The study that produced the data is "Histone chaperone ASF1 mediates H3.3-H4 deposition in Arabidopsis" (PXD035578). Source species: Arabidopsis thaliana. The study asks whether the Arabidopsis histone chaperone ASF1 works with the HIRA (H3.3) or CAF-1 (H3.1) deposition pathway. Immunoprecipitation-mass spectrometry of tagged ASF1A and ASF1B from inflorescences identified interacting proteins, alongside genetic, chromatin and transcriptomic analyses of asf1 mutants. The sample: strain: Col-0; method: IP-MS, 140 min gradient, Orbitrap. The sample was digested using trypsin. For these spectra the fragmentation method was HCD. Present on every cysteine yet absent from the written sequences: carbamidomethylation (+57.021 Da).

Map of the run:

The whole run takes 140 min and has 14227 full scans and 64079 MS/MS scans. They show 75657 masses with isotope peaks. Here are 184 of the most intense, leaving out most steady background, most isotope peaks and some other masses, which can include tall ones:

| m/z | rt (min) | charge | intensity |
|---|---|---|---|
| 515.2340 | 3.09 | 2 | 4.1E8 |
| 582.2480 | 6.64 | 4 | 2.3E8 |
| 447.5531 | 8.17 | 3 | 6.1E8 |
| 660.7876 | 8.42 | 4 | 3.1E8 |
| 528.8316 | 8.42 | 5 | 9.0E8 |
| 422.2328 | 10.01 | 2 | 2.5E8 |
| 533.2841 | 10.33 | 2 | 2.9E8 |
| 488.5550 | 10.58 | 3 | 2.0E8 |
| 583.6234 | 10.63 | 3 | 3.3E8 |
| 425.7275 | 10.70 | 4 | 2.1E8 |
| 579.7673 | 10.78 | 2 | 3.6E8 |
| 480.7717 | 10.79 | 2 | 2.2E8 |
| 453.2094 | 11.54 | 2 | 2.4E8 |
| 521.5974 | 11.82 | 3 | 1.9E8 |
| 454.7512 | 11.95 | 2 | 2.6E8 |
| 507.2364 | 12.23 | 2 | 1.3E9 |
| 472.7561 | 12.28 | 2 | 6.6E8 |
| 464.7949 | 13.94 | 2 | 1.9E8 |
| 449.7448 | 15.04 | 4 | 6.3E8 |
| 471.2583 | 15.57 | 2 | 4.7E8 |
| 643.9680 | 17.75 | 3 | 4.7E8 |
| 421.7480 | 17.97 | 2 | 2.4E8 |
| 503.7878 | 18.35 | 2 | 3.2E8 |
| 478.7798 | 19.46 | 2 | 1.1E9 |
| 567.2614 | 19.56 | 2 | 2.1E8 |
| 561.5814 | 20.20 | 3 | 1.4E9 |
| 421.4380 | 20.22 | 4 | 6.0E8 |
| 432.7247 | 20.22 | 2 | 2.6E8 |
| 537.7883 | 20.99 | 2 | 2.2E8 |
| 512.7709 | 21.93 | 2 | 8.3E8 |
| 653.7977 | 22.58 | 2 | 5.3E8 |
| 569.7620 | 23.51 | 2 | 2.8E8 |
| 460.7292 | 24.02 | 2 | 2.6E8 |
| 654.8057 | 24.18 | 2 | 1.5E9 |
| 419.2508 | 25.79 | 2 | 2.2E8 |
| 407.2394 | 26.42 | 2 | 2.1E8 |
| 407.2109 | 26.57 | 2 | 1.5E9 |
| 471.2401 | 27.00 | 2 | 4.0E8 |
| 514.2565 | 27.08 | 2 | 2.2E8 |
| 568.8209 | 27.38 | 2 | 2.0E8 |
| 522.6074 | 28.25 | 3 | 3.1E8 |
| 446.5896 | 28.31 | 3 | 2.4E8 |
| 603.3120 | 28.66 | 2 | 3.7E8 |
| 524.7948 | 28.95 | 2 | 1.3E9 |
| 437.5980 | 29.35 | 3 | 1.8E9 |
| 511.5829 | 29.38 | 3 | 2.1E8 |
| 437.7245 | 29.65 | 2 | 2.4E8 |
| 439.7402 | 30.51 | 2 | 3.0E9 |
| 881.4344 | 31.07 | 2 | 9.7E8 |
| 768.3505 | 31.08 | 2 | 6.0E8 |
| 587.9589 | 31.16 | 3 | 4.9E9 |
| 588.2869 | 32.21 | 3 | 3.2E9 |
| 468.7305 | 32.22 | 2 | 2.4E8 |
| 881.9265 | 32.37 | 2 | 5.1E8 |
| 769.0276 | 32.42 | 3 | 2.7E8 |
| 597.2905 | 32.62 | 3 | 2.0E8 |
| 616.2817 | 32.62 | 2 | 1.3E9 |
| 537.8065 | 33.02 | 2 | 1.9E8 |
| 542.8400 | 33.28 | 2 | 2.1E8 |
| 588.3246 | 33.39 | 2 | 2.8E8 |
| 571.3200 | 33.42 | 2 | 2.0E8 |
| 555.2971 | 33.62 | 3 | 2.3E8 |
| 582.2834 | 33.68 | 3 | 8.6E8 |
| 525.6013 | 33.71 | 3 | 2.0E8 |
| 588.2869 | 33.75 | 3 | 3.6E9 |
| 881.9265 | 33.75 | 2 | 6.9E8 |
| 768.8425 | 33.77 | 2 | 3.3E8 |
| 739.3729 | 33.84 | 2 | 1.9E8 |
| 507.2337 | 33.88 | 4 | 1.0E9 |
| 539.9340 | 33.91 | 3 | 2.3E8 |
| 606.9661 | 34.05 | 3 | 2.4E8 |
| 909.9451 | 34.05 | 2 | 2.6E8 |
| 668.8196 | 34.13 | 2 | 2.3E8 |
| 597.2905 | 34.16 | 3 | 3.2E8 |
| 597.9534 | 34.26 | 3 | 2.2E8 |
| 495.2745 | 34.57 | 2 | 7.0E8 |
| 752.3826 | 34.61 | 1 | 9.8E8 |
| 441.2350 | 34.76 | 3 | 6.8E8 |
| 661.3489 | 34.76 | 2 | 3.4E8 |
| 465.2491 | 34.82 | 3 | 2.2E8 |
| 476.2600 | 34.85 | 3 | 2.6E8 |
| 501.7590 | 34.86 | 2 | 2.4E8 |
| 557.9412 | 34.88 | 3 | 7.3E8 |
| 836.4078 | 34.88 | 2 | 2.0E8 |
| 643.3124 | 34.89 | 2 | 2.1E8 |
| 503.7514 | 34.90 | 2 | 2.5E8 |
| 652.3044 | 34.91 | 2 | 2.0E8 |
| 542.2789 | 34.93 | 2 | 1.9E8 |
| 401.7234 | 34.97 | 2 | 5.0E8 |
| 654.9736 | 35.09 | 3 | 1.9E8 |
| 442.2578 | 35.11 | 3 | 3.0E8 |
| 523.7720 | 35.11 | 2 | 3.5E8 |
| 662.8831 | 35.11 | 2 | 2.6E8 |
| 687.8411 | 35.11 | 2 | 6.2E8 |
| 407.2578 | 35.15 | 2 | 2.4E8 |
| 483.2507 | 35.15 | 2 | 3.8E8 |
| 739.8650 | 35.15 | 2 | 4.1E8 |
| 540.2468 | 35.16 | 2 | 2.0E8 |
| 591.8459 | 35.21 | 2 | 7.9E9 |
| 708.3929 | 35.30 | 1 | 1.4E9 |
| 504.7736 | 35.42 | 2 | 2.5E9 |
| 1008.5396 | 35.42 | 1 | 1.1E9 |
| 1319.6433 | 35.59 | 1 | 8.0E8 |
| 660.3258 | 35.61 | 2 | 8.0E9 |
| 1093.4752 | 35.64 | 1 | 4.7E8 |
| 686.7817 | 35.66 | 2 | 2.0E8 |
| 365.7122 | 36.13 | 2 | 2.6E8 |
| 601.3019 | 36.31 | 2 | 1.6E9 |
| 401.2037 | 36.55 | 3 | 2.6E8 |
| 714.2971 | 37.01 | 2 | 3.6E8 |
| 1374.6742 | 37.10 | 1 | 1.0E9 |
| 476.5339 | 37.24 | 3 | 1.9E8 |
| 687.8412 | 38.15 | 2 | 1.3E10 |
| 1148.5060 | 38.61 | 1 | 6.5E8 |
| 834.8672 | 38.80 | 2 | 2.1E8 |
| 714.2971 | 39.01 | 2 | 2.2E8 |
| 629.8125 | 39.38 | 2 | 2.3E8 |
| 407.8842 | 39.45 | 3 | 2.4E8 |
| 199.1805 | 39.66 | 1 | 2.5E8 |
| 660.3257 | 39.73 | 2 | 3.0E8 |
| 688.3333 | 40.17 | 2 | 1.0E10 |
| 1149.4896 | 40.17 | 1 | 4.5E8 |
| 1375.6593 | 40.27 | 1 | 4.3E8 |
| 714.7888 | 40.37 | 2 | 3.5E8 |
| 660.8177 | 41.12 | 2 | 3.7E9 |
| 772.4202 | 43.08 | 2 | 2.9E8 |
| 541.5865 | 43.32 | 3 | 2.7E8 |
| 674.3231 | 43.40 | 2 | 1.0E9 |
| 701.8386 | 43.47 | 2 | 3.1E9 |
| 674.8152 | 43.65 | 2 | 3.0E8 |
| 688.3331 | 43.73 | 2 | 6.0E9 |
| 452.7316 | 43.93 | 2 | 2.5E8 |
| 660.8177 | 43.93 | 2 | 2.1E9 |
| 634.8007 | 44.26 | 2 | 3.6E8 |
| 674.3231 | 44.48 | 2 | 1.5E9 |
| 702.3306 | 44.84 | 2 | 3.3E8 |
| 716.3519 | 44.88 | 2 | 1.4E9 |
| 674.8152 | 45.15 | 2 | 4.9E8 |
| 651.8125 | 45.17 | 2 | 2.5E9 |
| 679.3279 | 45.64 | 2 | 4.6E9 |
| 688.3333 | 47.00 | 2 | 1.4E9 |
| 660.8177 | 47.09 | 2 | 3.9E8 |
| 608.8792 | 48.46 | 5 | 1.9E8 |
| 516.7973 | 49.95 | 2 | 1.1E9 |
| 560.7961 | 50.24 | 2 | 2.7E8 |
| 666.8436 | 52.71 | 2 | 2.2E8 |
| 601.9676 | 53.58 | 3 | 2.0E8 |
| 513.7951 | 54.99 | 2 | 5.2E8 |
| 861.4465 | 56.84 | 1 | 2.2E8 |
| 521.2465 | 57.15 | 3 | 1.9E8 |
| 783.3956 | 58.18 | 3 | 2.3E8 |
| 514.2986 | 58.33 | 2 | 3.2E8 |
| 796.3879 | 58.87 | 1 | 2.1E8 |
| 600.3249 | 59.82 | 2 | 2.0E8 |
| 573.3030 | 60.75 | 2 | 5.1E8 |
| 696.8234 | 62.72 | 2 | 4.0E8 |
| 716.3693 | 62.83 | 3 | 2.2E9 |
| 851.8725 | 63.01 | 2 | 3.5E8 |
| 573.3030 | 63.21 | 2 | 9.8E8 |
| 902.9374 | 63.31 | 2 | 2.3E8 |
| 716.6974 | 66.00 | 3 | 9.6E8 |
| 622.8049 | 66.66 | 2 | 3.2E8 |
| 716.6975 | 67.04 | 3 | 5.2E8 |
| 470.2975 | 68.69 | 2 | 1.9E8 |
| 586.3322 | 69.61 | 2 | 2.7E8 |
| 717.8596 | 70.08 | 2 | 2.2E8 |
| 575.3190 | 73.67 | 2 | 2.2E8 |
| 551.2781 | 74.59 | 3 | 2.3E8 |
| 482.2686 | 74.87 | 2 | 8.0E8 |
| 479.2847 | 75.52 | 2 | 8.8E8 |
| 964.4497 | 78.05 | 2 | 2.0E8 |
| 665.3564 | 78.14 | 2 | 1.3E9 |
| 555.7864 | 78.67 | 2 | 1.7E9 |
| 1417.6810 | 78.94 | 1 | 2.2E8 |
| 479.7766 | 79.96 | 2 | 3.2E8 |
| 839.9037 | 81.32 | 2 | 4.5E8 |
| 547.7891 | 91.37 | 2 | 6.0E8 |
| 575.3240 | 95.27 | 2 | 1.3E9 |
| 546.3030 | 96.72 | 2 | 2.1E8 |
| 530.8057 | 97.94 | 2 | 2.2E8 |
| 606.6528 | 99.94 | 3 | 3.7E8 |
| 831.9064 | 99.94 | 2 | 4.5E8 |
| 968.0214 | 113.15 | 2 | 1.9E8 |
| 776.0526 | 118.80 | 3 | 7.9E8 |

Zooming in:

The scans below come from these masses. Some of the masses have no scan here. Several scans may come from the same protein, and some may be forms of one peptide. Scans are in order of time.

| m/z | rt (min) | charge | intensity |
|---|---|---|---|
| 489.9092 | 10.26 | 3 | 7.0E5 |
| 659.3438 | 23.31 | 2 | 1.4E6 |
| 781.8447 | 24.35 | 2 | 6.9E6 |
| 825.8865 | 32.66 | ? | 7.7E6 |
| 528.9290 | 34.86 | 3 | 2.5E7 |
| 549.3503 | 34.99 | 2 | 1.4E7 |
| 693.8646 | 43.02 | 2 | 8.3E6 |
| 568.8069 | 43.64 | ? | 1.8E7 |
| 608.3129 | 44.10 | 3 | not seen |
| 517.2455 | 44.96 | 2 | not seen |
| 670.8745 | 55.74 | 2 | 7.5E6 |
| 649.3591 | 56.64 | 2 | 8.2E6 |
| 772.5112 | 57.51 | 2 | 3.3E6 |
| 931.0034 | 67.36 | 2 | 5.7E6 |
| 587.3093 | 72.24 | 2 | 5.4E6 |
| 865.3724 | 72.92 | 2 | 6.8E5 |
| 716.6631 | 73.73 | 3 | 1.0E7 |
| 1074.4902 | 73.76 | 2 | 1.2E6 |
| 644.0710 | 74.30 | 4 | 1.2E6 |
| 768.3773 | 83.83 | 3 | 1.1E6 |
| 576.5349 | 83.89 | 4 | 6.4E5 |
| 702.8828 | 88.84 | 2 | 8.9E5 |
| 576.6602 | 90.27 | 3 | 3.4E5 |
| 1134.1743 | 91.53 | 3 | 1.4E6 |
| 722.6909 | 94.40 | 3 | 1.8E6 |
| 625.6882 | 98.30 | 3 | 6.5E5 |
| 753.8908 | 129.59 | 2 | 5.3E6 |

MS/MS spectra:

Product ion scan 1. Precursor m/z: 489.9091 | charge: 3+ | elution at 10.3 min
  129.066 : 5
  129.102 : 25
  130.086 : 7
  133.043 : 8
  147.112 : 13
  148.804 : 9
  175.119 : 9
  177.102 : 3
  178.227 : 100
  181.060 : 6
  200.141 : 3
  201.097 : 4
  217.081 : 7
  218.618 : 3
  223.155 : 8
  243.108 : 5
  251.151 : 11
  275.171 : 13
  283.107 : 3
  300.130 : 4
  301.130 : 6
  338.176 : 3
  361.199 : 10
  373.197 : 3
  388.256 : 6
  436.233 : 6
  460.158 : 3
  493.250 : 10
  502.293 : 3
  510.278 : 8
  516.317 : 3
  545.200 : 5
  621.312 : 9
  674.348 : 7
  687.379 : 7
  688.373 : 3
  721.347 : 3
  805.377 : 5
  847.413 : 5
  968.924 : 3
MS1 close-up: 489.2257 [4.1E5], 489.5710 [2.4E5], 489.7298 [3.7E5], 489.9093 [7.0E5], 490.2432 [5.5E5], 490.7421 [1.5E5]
Top candidate: HIQGGQCGNQIGAK
Certainty: 0.99
Fragment matches: 129.102 is y1-H2O, 130.086 is y1-NH3, 133.043 is C(cam) immonium, 147.112 is y1, 200.141 is y2-H2O, 218.618 is b4++, 223.155 is a2, 243.108 is int. QGG, 251.151 is b2, 275.171 is y3, 300.130 is int. GNQ, 361.199 is b3-H2O, 388.256 is y4, 436.233 is b4, 493.250 is b5, 516.317 is y5, 621.312 is b6, 687.379 is y7, 847.413 is y8

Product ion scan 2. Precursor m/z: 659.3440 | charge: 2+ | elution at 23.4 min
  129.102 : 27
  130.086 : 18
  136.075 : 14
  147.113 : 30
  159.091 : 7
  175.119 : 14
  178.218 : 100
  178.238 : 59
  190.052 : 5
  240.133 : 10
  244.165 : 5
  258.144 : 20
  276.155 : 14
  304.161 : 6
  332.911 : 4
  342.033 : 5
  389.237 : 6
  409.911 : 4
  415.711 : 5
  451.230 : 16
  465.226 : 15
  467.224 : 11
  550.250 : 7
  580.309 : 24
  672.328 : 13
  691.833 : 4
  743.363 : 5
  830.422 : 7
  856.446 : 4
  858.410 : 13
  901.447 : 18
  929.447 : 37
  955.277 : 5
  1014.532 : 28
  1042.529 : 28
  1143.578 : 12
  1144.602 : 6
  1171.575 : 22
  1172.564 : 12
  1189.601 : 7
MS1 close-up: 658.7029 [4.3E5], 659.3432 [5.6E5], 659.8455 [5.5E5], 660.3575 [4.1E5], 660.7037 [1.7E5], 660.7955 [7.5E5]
Top candidate: KREEEWALEK
Certainty: 0.99
Fragment matches: 129.102 is y1-H2O, 130.086 is y1-NH3, 147.113 is y1, 159.091 is W immonium, 258.144 is y2-H2O, 276.155 is y2, 389.237 is y3, 465.226 is b7++, 672.328 is b5, 858.410 is b6, 901.447 is a7, 929.447 is b7, 1014.532 is a8, 1042.529 is b8, 1143.578 is a9, 1171.575 is b9, 1172.564 is y9-NH3

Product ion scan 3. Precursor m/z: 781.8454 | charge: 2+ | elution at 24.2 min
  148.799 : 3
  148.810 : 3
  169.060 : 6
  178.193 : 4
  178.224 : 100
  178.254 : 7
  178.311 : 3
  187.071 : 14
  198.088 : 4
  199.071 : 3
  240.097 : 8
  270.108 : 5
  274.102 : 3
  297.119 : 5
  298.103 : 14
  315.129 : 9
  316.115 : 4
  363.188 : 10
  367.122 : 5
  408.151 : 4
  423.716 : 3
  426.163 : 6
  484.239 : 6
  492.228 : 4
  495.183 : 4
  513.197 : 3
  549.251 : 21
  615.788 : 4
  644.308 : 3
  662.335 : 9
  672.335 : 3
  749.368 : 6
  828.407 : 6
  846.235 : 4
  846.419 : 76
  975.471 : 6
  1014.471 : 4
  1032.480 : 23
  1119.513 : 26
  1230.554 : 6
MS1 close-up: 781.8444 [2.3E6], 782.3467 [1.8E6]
Top candidate: EGEQSGEPSLGESEK
Certainty: 0.99
Fragment matches: 169.060 is b2-H2O, 187.071 is b2, 274.102 is int. SGE, 297.119 is int. GEQ-H2O, 298.103 is b3-H2O, 315.129 is int. GEQ, 316.115 is b3, 363.188 is y3, 423.716 is y8++, 426.163 is b4-H2O, 484.239 is int. PSLGE, 492.228 is y4, 513.197 is b5-H2O, 549.251 is y5, 615.788 is y12-NH3++, 662.335 is y6, 749.368 is y7, 828.407 is y8-H2O, 846.419 is y8, 975.471 is y9, 1014.471 is y10-H2O, 1032.480 is y10, 1119.513 is y11, 1230.554 is y12-NH3

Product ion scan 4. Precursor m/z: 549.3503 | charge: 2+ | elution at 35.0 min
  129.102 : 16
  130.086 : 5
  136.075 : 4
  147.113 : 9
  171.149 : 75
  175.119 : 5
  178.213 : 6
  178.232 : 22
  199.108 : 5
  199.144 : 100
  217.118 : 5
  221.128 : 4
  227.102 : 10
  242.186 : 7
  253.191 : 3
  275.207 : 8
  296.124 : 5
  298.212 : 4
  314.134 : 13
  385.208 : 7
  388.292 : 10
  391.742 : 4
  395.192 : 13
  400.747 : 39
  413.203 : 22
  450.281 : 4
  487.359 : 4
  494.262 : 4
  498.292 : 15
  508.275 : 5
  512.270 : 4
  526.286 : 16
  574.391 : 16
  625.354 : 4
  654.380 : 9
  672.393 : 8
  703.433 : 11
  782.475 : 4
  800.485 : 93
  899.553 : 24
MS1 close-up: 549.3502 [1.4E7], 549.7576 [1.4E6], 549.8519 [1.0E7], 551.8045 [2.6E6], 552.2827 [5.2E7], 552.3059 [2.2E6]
Top candidate: VVVPESVLKK
Certainty: 0.99
Fragment matches: 129.102 is y1-H2O, 130.086 is y1-NH3, 147.113 is y1, 171.149 is a2, 199.108 is int. PE-CO, 199.144 is b2, 227.102 is int. PE, 242.186 is int. LK, 275.207 is y2, 296.124 is int. PES-H2O, 298.212 is b3, 314.134 is int. PES, 388.292 is y3, 391.742 is y7-H2O++, 400.747 is y7++, 413.203 is int. VPES, 450.281 is y8++, 487.359 is y4, 526.286 is int. PESVL, 574.391 is y5, 654.380 is int. PESVLK, 703.433 is y6, 782.475 is y7-H2O, 800.485 is y7, 899.553 is y8

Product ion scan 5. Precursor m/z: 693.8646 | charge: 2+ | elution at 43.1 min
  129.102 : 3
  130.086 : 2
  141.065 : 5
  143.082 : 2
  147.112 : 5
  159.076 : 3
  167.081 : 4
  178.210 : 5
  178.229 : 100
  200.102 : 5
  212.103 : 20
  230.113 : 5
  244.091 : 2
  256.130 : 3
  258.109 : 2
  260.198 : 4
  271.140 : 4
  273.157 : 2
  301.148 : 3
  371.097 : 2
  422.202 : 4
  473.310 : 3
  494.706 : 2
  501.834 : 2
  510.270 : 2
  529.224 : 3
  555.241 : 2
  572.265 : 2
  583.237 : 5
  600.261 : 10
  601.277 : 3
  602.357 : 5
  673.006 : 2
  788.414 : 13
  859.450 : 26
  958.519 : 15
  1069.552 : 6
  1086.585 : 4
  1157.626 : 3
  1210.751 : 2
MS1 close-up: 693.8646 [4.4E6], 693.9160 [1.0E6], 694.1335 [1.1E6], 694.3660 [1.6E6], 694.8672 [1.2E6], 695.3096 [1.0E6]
Top candidate: GTAAQVAGEENVIK
Certainty: 0.99
Fragment matches: 129.102 is y1-H2O, 130.086 is y1-NH3, 141.065 is b2-H2O, 143.082 is int. AA, 147.112 is y1, 159.076 is b2, 200.102 is int. AQ, 212.103 is b3-H2O, 230.113 is b3, 244.091 is int. EN, 258.109 is int. AGE, 260.198 is y2, 271.140 is int. AAQ, 273.157 is a4, 301.148 is b4, 473.310 is y4, 510.270 is b6-H2O, 602.357 is y5, 788.414 is y7, 859.450 is y8, 958.519 is y9, 1069.552 is y10-NH3, 1086.585 is y10, 1157.626 is y11

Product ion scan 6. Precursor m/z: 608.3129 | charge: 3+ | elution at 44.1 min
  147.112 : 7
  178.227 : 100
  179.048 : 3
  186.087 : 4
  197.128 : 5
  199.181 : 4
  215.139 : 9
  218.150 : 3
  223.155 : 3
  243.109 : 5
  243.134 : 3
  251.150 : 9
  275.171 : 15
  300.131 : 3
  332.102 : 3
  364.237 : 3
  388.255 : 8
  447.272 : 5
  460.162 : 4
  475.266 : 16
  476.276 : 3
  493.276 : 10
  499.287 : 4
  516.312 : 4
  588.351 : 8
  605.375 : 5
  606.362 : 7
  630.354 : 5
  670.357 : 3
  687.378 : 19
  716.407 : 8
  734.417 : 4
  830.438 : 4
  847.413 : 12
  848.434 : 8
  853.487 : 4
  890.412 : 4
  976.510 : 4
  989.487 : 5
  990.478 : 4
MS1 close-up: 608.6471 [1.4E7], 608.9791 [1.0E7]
Against scan 1, the neutral mass is about 355.21 Da heavier. Shared peaks include scan 1's y1, y3, y4, y5, y7 and y8. Shifted by that mass: that scan's b2 to 606.362 (b5 here), b6 to 976.510 (b9 here).
Top candidate: EILHIQGGQCGNQIGAK
Certainty: 0.99
Fragment matches: 147.112 is y1, 186.087 is int. QG, 215.139 is a2, 218.150 is y2, 223.155 is int. LH-CO, 243.109 is int. NQ, 243.134 is b2, 251.150 is int. LH, 275.171 is y3, 300.131 is int. GNQ, 332.102 is int. CGN, 364.237 is int. ILH, 388.255 is y4, 460.162 is int. QCGN, 475.266 is b4-H2O, 493.276 is b4, 499.287 is y5-NH3, 516.312 is y5, 588.351 is b5-H2O, 606.362 is b5, 630.354 is y6, 670.357 is y7-NH3, 687.378 is y7, 716.407 is b6-H2O, 734.417 is b6, 847.413 is y8, 976.510 is b9

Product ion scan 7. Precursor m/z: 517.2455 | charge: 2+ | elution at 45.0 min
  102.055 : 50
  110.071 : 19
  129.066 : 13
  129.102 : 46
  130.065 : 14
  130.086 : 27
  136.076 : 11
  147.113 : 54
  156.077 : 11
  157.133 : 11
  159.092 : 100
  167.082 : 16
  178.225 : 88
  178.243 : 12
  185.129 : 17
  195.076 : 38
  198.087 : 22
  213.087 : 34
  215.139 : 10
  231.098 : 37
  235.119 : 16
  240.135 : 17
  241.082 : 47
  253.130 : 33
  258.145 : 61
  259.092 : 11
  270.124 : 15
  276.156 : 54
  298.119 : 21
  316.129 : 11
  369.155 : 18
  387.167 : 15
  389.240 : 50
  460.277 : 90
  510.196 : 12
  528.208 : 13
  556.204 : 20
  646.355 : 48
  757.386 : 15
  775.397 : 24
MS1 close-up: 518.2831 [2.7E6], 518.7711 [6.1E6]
Against scan 2, the neutral mass is about 284.20 Da lighter. Shared peaks include that scan's y1, y2 and y3.
Top candidate: EEEWALEK
Certainty: 0.99
Fragment matches: 102.055 is a1, 129.102 is y1-H2O, 130.086 is y1-NH3, 147.113 is y1, 157.133 is int. AL-CO, 159.092 is W immonium, 185.129 is int. AL, 231.098 is a2, 241.082 is b2-H2O, 258.145 is y2-H2O, 259.092 is b2, 276.156 is y2, 298.119 is int. EW-H2O, 316.129 is int. EW, 369.155 is int. EWA-H2O, 387.167 is int. EWA, 389.240 is y3, 460.277 is y4, 556.204 is b4-H2O, 646.355 is y5, 757.386 is y6-H2O, 775.397 is y6

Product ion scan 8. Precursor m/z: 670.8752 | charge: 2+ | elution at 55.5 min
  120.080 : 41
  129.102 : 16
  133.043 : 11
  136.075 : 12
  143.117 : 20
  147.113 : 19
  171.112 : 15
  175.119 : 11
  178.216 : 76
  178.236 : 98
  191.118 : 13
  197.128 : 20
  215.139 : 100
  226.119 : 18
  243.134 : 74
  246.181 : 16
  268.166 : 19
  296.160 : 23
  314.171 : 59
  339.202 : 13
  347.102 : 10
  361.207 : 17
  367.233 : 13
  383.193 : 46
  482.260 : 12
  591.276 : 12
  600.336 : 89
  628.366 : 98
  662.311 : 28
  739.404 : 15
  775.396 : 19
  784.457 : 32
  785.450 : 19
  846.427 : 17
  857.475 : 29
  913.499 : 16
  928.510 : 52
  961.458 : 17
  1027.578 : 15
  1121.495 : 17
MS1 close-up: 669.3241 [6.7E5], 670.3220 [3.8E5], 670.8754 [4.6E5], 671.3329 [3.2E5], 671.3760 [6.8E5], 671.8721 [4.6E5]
Top candidate: ELAVATQPAVDVK
Certainty: 0.99
Fragment matches: 129.102 is y1-H2O, 143.117 is int. AV-CO, 147.113 is y1, 171.112 is int. AV, 215.139 is a2, 226.119 is int. QP, 243.134 is b2, 246.181 is y2, 268.166 is int. PAV, 296.160 is b3-H2O, 314.171 is b3, 361.207 is y3, 383.193 is int. PAVD, 482.260 is int. PAVDV, 628.366 is y6, 739.404 is y7-NH3, 857.475 is y8, 928.510 is y9, 1027.578 is y10

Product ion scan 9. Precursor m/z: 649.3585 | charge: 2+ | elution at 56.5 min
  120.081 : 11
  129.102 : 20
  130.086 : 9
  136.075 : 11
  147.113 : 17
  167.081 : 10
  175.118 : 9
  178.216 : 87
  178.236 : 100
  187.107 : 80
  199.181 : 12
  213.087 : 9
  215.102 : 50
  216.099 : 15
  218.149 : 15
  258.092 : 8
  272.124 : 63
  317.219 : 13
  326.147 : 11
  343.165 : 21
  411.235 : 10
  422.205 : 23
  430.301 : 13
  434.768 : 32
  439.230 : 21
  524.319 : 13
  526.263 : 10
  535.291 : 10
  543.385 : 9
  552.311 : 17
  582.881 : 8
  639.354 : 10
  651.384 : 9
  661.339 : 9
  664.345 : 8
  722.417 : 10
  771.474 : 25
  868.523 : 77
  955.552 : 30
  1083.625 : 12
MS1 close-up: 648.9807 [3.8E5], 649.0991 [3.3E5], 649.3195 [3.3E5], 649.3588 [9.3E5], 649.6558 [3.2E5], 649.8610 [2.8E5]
Top candidate: DVGASPGGNLIVAK
Certainty: 0.99
Fragment matches: 129.102 is y1-H2O, 130.086 is y1-NH3, 147.113 is y1, 187.107 is a2, 215.102 is b2, 216.099 is int. GAS, 218.149 is y2, 272.124 is b3, 317.219 is y3, 326.147 is int. PGGN, 343.165 is b4, 430.301 is y4, 434.768 is y9++, 439.230 is int. PGGNL, 543.385 is y5, 552.311 is int. PGGNLI, 771.474 is y8, 868.523 is y9, 955.552 is y10, 1083.625 is y12

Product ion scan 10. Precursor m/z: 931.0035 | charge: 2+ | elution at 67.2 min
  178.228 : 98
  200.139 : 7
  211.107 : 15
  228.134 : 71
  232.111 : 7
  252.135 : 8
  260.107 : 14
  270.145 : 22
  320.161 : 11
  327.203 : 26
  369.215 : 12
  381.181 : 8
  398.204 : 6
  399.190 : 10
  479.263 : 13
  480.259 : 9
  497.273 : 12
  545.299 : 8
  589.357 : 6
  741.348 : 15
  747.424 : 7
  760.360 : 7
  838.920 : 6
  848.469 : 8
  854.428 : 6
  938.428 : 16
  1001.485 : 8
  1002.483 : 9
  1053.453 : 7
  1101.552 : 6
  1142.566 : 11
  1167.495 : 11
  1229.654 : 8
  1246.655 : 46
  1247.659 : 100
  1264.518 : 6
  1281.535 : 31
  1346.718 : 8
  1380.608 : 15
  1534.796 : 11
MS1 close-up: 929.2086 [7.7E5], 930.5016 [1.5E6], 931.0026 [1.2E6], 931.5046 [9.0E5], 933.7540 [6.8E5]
Top candidate: none found

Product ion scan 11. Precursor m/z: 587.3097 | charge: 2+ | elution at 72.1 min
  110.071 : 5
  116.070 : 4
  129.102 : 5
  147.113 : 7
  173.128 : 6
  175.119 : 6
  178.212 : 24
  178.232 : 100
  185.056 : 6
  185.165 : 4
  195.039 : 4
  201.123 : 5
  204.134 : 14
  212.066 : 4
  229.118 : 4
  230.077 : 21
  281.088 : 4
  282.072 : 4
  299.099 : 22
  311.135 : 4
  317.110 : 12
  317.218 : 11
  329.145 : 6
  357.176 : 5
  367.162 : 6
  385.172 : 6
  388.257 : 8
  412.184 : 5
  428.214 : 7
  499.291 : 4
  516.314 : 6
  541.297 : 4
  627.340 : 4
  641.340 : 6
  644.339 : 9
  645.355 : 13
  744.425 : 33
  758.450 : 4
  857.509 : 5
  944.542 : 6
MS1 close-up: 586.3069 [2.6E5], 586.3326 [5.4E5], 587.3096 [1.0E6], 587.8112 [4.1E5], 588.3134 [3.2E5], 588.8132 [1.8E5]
Top candidate: DNSIVEQALGK
Certainty: 0.99
Fragment matches: 129.102 is y1-H2O, 147.113 is y1, 173.128 is int. SI-CO, 201.123 is int. SI, 204.134 is y2, 212.066 is b2-H2O, 229.118 is int. VE, 230.077 is b2, 299.099 is b3-H2O, 311.135 is int. EQA-H2O, 317.110 is b3, 317.218 is y3, 329.145 is int. EQA, 357.176 is int. VEQ, 388.257 is y4, 412.184 is b4-H2O, 428.214 is int. VEQA, 499.291 is y5-NH3, 516.314 is y5, 627.340 is y6-H2O, 645.355 is y6, 744.425 is y7, 857.509 is y8, 944.542 is y9

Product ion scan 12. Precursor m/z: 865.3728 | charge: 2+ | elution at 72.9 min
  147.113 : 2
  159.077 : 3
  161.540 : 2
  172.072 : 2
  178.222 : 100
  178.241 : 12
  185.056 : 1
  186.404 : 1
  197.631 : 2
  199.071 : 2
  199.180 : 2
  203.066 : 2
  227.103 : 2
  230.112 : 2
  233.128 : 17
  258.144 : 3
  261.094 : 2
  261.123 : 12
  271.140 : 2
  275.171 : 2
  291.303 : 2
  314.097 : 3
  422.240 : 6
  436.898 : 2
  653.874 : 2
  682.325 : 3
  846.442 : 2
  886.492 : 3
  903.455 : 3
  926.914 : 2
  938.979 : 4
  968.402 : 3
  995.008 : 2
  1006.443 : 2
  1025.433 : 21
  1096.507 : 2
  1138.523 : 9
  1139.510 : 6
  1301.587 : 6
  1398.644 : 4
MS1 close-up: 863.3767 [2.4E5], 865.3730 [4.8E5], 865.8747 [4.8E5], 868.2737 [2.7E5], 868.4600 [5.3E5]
Top candidate: DSEPYLGGNDMEFQK
Certainty: 0.99
Fragment matches: 147.113 is y1, 185.056 is b2-H2O, 203.066 is b2, 258.144 is y2-NH3, 275.171 is y2, 314.097 is b3-H2O, 422.240 is y3, 682.325 is y5, 1025.433 is y9, 1138.523 is y10, 1301.587 is y11, 1398.644 is y12

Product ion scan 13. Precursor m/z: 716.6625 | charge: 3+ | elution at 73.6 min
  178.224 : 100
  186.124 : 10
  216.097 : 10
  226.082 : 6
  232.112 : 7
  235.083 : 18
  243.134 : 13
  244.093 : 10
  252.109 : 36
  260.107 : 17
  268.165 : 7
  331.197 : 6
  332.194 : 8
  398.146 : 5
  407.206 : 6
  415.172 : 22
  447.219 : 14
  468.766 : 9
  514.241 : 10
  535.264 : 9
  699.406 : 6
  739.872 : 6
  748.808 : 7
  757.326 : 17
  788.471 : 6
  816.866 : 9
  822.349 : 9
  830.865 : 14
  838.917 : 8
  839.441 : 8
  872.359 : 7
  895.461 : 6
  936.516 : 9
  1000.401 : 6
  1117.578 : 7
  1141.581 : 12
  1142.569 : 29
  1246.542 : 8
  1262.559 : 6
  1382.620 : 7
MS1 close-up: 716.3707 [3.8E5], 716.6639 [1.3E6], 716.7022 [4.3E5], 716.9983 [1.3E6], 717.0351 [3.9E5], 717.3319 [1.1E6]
Top candidate: NHYVEGGDAGNRENFINEL
Certainty: 0.90
Fragment matches: 226.082 is int. EGG-H2O, 235.083 is b2-NH3, 243.134 is y2-H2O, 244.093 is int. EGG, 252.109 is b2, 398.146 is b3-NH3, 415.172 is b3, 514.241 is b4, 748.808 is b14-NH3++, 757.326 is b7, 822.349 is b15-NH3++, 830.865 is b15++, 872.359 is b8, 1000.401 is b10

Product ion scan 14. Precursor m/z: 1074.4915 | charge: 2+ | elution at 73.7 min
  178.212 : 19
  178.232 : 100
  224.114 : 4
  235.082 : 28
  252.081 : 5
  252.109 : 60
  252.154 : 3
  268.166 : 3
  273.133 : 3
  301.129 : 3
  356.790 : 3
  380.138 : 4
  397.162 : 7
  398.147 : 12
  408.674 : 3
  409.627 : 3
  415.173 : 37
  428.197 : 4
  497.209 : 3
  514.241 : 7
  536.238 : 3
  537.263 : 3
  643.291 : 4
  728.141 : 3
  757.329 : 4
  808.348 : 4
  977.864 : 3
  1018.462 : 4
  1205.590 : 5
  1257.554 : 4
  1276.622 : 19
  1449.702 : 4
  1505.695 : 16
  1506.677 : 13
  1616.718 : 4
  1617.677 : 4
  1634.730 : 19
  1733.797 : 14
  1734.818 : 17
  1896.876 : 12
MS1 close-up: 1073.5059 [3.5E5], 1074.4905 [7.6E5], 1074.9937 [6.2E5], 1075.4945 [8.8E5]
The same neutral mass as scan 13, in a different charge state and at about the same time. The peaks in common include scan 13's b2, b3, b4 and b7.
Top candidate: NHYVEGGDAGNRENFINEL
Certainty: 0.90
Fragment matches: 224.114 is a2, 235.082 is b2-NH3, 252.109 is b2, 273.133 is int. HY-CO, 301.129 is int. HY, 397.162 is b3-H2O, 398.147 is b3-NH3, 415.173 is b3, 497.209 is b4-NH3, 514.241 is b4, 643.291 is b5, 757.329 is b7, 1205.590 is y10, 1276.622 is y11, 1505.695 is y14, 1616.718 is y15-H2O, 1634.730 is y15, 1733.797 is y16, 1896.876 is y17

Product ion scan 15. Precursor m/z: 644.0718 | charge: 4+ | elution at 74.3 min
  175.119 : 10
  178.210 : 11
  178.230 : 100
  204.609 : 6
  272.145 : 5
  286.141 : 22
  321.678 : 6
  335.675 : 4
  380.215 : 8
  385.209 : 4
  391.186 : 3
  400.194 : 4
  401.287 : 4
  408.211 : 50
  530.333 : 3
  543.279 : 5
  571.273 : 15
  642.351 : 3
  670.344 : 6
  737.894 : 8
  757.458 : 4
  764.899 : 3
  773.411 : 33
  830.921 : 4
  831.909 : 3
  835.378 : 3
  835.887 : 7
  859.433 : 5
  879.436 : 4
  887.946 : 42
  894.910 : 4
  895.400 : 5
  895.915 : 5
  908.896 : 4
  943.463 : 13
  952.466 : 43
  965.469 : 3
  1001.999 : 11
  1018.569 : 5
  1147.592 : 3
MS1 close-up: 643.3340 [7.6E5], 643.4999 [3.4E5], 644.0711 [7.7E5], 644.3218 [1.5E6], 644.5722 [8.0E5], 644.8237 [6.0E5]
Top candidate: RNHYVEGGDAGNRENFINELIR
Certainty: 0.99
Fragment matches: 175.119 is y1, 204.609 is b3++, 286.141 is b4++, 335.675 is b5++, 380.215 is a3, 391.186 is b3-NH3, 400.194 is b6++, 401.287 is y3, 408.211 is b3, 530.333 is y4, 543.279 is a4, 571.273 is b4, 642.351 is a5, 670.344 is b5, 737.894 is y12++, 757.458 is y6, 764.899 is y13-NH3++, 773.411 is y13++, 830.921 is y14++, 835.378 is b15++, 859.433 is y15++, 879.436 is y16-NH3++, 887.946 is y16++, 943.463 is y17-H2O++, 952.466 is y17++, 1001.999 is y18++, 1018.569 is y8

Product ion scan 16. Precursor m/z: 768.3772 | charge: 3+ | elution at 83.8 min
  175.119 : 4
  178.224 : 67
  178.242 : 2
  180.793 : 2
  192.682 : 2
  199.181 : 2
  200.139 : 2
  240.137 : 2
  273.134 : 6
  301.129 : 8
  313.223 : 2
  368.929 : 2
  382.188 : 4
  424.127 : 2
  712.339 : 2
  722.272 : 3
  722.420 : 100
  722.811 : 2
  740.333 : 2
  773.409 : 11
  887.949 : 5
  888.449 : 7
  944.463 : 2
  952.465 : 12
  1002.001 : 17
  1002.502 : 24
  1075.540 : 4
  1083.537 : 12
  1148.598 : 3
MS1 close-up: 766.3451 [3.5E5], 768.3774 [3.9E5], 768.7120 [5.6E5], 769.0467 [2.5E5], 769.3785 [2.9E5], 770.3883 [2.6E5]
Relative to scan 15, this peptide measures about 270.15 Da lighter. Recurring here: scan 15's y1, y13++, y16++, y17++ and y18++. Moved by the same mass: that scan's b4 to 301.129 (b2 here).
Top candidate: HYVEGGDAGNRENFINELIR
Certainty: 0.90
Fragment matches: 175.119 is y1, 273.134 is a2, 301.129 is b2, 382.188 is b3-H2O, 773.409 is y13++, 887.949 is y16++, 888.449 is y16++ 13C, 952.465 is y17++, 1002.001 is y18++, 1002.502 is y18++ 13C, 1083.537 is y19++

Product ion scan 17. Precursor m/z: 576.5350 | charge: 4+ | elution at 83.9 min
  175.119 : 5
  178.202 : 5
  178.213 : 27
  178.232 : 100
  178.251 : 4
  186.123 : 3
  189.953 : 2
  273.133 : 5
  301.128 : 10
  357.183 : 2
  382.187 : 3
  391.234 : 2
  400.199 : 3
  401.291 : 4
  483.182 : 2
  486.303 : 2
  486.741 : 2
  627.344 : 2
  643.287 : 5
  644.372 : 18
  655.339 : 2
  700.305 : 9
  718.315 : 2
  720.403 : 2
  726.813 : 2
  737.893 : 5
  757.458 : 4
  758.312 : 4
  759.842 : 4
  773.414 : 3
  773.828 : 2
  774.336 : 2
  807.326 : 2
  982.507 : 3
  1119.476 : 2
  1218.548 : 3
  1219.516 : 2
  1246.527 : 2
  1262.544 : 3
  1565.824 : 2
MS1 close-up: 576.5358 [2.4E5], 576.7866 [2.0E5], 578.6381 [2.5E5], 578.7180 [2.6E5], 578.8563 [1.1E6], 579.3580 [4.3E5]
The same neutral mass as scan 16, in a different charge state and at about the same time. Shared peaks include scan 16's b2, y1 and y13++.
Top candidate: HYVEGGDAGNRENFINELIR
Certainty: 0.99
Fragment matches: 175.119 is y1, 273.133 is a2, 301.128 is b2, 382.187 is b3-H2O, 400.199 is b3, 401.291 is y3, 627.344 is y5-NH3, 643.287 is b6, 644.372 is y5, 700.305 is b13++, 737.893 is y12++, 757.458 is y6, 758.312 is b7, 773.414 is y13++, 773.828 is b14++, 774.336 is b14++ 13C

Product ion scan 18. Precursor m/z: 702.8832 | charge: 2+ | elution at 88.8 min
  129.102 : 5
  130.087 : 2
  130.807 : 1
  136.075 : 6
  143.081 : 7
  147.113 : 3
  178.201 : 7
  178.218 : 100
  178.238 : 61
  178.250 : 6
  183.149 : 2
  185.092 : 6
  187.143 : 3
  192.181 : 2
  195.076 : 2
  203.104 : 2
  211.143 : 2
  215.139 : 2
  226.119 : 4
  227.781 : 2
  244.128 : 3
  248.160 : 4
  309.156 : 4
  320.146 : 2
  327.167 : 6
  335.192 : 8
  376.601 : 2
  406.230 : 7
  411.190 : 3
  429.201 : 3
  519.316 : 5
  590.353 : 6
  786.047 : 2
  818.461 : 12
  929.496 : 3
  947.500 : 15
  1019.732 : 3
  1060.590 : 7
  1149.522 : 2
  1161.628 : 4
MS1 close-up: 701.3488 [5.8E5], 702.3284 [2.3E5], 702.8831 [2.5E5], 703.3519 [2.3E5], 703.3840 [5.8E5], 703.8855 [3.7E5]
Top candidate: AATTLEDLALASTK
Certainty: 0.99
Fragment matches: 129.102 is y1-H2O, 130.087 is y1-NH3, 143.081 is b2, 147.113 is y1, 226.119 is b3-H2O, 244.128 is b3, 248.160 is y2, 327.167 is b4-H2O, 335.192 is y3, 406.230 is y4, 429.201 is int. EDLA, 519.316 is y5, 590.353 is y6, 818.461 is y8, 929.496 is y9-H2O, 947.500 is y9, 1060.590 is y10, 1161.628 is y11

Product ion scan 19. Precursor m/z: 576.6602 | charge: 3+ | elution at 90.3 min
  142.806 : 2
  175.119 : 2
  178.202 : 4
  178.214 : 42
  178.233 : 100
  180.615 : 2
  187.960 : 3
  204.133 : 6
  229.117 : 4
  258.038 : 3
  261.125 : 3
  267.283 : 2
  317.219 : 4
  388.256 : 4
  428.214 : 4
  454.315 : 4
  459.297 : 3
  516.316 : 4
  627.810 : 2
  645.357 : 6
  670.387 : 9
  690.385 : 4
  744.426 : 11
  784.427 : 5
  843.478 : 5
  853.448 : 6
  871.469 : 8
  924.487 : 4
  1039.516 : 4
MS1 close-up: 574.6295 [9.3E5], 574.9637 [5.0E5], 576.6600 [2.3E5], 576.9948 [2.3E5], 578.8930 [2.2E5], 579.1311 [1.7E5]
Compared with scan 11, the neutral mass is about 554.35 Da heavier. Shared peaks include that scan's y2, y3, y4, y5, y6 and y7. Shifted by that mass: scan 11's b2 to 784.427 (b7 here), b3 to 871.469 (b8 here).
Top candidate: RIALTDNSIVEQALGK
Certainty: 0.99
Fragment matches: 204.133 is y2, 317.219 is y3, 388.256 is y4, 428.214 is int. VEQA, 454.315 is b4, 516.316 is y5, 645.357 is y6, 670.387 is b6, 744.426 is y7, 784.427 is b7, 853.448 is b8-H2O, 871.469 is b8

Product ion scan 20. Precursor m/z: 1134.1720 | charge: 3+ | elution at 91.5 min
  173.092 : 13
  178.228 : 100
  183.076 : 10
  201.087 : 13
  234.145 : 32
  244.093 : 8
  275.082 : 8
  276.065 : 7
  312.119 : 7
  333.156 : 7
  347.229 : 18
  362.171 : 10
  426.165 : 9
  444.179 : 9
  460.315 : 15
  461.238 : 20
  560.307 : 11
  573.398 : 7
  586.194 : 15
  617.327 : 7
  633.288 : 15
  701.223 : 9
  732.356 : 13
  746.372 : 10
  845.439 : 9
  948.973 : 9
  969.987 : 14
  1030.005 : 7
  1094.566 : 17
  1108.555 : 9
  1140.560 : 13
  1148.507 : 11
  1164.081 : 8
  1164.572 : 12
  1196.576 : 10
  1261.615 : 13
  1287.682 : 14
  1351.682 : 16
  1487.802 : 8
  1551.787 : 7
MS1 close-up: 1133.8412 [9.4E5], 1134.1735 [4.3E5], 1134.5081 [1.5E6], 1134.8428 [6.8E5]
Top candidate: EAENCDCLQGFQVCHSLGGGTGSGM[Oxidation]GTLLISK with an M+1 precursor
Certainty: 0.75
Other possibilities: EAEDCDCLQGFQVCHSLGGGTGSGM[Oxidation]GTLLISK (0.10)
Another sequence also explains some of the peaks.
Fragment matches (top candidate): 173.092 is a2, 183.076 is b2-H2O, 201.087 is b2, 234.145 is y2, 312.119 is b3-H2O, 333.156 is int. QGF, 347.229 is y3, 426.165 is b4-H2O, 460.315 is y4, 573.398 is y5, 586.194 is b5-H2O, 701.223 is b6-H2O, 1030.005 is y21-NH3++, 1108.555 is y23-CH4SO++, 1140.560 is y23++, 1351.682 is y15, 1487.802 is y17-CH4SO

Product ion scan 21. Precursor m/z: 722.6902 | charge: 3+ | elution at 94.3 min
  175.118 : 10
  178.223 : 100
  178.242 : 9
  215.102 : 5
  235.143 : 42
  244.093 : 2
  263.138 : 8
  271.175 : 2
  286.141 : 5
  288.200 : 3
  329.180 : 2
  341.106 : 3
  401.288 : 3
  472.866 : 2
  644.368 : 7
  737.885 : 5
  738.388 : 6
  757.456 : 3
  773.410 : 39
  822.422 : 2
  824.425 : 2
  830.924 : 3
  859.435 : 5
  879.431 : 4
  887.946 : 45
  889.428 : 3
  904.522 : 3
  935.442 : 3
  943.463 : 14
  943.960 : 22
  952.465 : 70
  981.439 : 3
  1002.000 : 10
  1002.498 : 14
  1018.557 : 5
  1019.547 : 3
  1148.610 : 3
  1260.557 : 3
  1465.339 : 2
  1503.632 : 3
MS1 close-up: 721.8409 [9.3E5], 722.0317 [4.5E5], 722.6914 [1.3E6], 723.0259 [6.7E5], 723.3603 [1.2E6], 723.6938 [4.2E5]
Compared with scan 16, this peptide measures about 137.06 Da lighter. Recurring here: that scan's y1, y13++, y16++, y17++ and y18++.
Top candidate: YVEGGDAGNRENFINELIR
Certainty: 0.99
Fragment matches: 175.118 is y1, 235.143 is a2, 244.093 is int. EN, 263.138 is b2, 271.175 is y2-NH3, 286.141 is int. VEG, 288.200 is y2, 401.288 is y3, 644.368 is y5, 737.885 is y12++, 738.388 is y12++ 13C, 757.456 is y6, 773.410 is y13++, 830.924 is y14++, 859.435 is y15++, 879.431 is y16-NH3++, 887.946 is y16++, 904.522 is y7, 943.463 is y17-H2O++, 943.960 is y17-NH3++, 952.465 is y17++, 1002.000 is y18++, 1002.498 is y18++ 13C, 1018.557 is y8

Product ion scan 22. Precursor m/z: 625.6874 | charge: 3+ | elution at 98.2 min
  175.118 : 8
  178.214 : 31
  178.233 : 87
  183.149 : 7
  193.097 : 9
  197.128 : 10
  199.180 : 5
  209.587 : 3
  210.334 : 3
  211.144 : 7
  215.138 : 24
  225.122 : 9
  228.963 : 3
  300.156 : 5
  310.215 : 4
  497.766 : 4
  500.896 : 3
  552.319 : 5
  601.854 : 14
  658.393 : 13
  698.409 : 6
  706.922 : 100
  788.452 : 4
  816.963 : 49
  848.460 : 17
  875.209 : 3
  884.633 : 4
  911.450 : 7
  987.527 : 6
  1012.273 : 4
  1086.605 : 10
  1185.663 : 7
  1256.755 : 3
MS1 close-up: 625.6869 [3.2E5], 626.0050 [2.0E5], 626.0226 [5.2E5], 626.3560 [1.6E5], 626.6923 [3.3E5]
Top candidate: no reliable match

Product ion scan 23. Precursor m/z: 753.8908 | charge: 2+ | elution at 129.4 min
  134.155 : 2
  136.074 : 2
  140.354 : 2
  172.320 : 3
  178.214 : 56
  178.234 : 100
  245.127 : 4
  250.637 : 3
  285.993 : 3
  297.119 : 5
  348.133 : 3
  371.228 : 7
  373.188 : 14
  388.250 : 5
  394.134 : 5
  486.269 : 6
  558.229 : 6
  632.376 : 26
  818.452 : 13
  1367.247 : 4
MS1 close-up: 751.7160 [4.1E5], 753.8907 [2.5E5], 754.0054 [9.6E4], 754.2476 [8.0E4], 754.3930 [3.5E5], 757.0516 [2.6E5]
Top candidate: EANNFLWPFQLK
Certainty: 0.90
Fragment matches: 297.119 is b3-H2O, 371.228 is y3-NH3, 373.188 is int. PFQ, 388.250 is y3, 486.269 is int. PFQL, 558.229 is b5-H2O, 632.376 is y5, 818.452 is y6

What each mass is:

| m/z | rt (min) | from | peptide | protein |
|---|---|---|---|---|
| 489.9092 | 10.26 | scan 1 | HIQGGQCGNQIGAK | TUBB3 (or a close relative) |
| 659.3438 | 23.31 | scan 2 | KREEEWALEK | RPL7B |
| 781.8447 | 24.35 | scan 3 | EGEQSGEPSLGESEK | DCD (Development and Cell Death) domain protein (F4IUS3) |
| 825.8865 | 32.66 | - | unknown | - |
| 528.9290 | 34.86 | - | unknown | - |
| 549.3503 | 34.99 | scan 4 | VVVPESVLKK | RPL7B (or a close relative) |
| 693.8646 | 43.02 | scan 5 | GTAAQVAGEENVIK | DCD (Development and Cell Death) domain protein (F4IUS3) |
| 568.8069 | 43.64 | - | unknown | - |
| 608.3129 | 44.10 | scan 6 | EILHIQGGQCGNQIGAK | TUBB3 (or a close relative) |
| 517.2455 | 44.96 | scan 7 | EEEWALEK | RPL7B |
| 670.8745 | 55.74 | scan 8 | ELAVATQPAVDVK | DCD (Development and Cell Death) domain protein (F4IUS3) |
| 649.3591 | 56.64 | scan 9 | DVGASPGGNLIVAK | DCD (Development and Cell Death) domain protein (F4IUS3) |
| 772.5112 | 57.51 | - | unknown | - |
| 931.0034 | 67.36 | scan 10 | unknown | - |
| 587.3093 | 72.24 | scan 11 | DNSIVEQALGK | RPL7B |
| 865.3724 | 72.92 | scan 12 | DSEPYLGGNDMEFQK | DCD (Development and Cell Death) domain protein (F4IUS3) |
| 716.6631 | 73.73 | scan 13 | NHYVEGGDAGNRENFINEL | RPL7B (or a close relative) |
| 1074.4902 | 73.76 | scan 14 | NHYVEGGDAGNRENFINEL | RPL7B (or a close relative) |
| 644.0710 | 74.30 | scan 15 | RNHYVEGGDAGNRENFINELIR | RPL7B |
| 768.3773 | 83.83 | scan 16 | HYVEGGDAGNRENFINELIR | RPL7B |
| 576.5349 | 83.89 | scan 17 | HYVEGGDAGNRENFINELIR | RPL7B |
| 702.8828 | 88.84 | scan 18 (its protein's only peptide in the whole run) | AATTLEDLALASTK | INVINH2 (rests on one peptide) |
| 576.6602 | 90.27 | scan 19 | RIALTDNSIVEQALGK | RPL7B |
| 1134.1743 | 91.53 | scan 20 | EAENCDCLQGFQVCHSLGGGTGSGM[Oxidation]GTLLISK with an M+1 precursor (uncertain) | TUBB3 (or a close relative), if the peptide is right |
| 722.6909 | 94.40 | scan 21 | YVEGGDAGNRENFINELIR | RPL7B |
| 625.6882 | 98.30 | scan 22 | unknown | - |
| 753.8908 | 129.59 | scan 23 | EANNFLWPFQLK | RPL7B (or a close relative) |

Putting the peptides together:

- Scans 1 and 6: 2 peptides of Tubulin beta-3 chain (TUBB3, Q9ASR0). These scans cover residues 3-19 of its 450 residues. Each could also come from a close relative. Scan 20 may belong here too.
- Scans 2, 4, 7, 11, 13, 14, 15, 16, 17, 19, 21 and 23: 10 peptides of Large ribosomal subunit protein uL30y (RPL7B, P60040). These scans cover residues 6-15, 17-26, 160-175, 197-208 and 218-239 of its 242 residues. 3 of the peptides could also come from a close relative.
- Scans 3, 5, 8, 9 and 12: 5 peptides of DCD (Development and Cell Death) domain protein (At2g32910, F4IUS3). These scans cover residues 130-158, 161-188 and 233-246 of its 691 residues.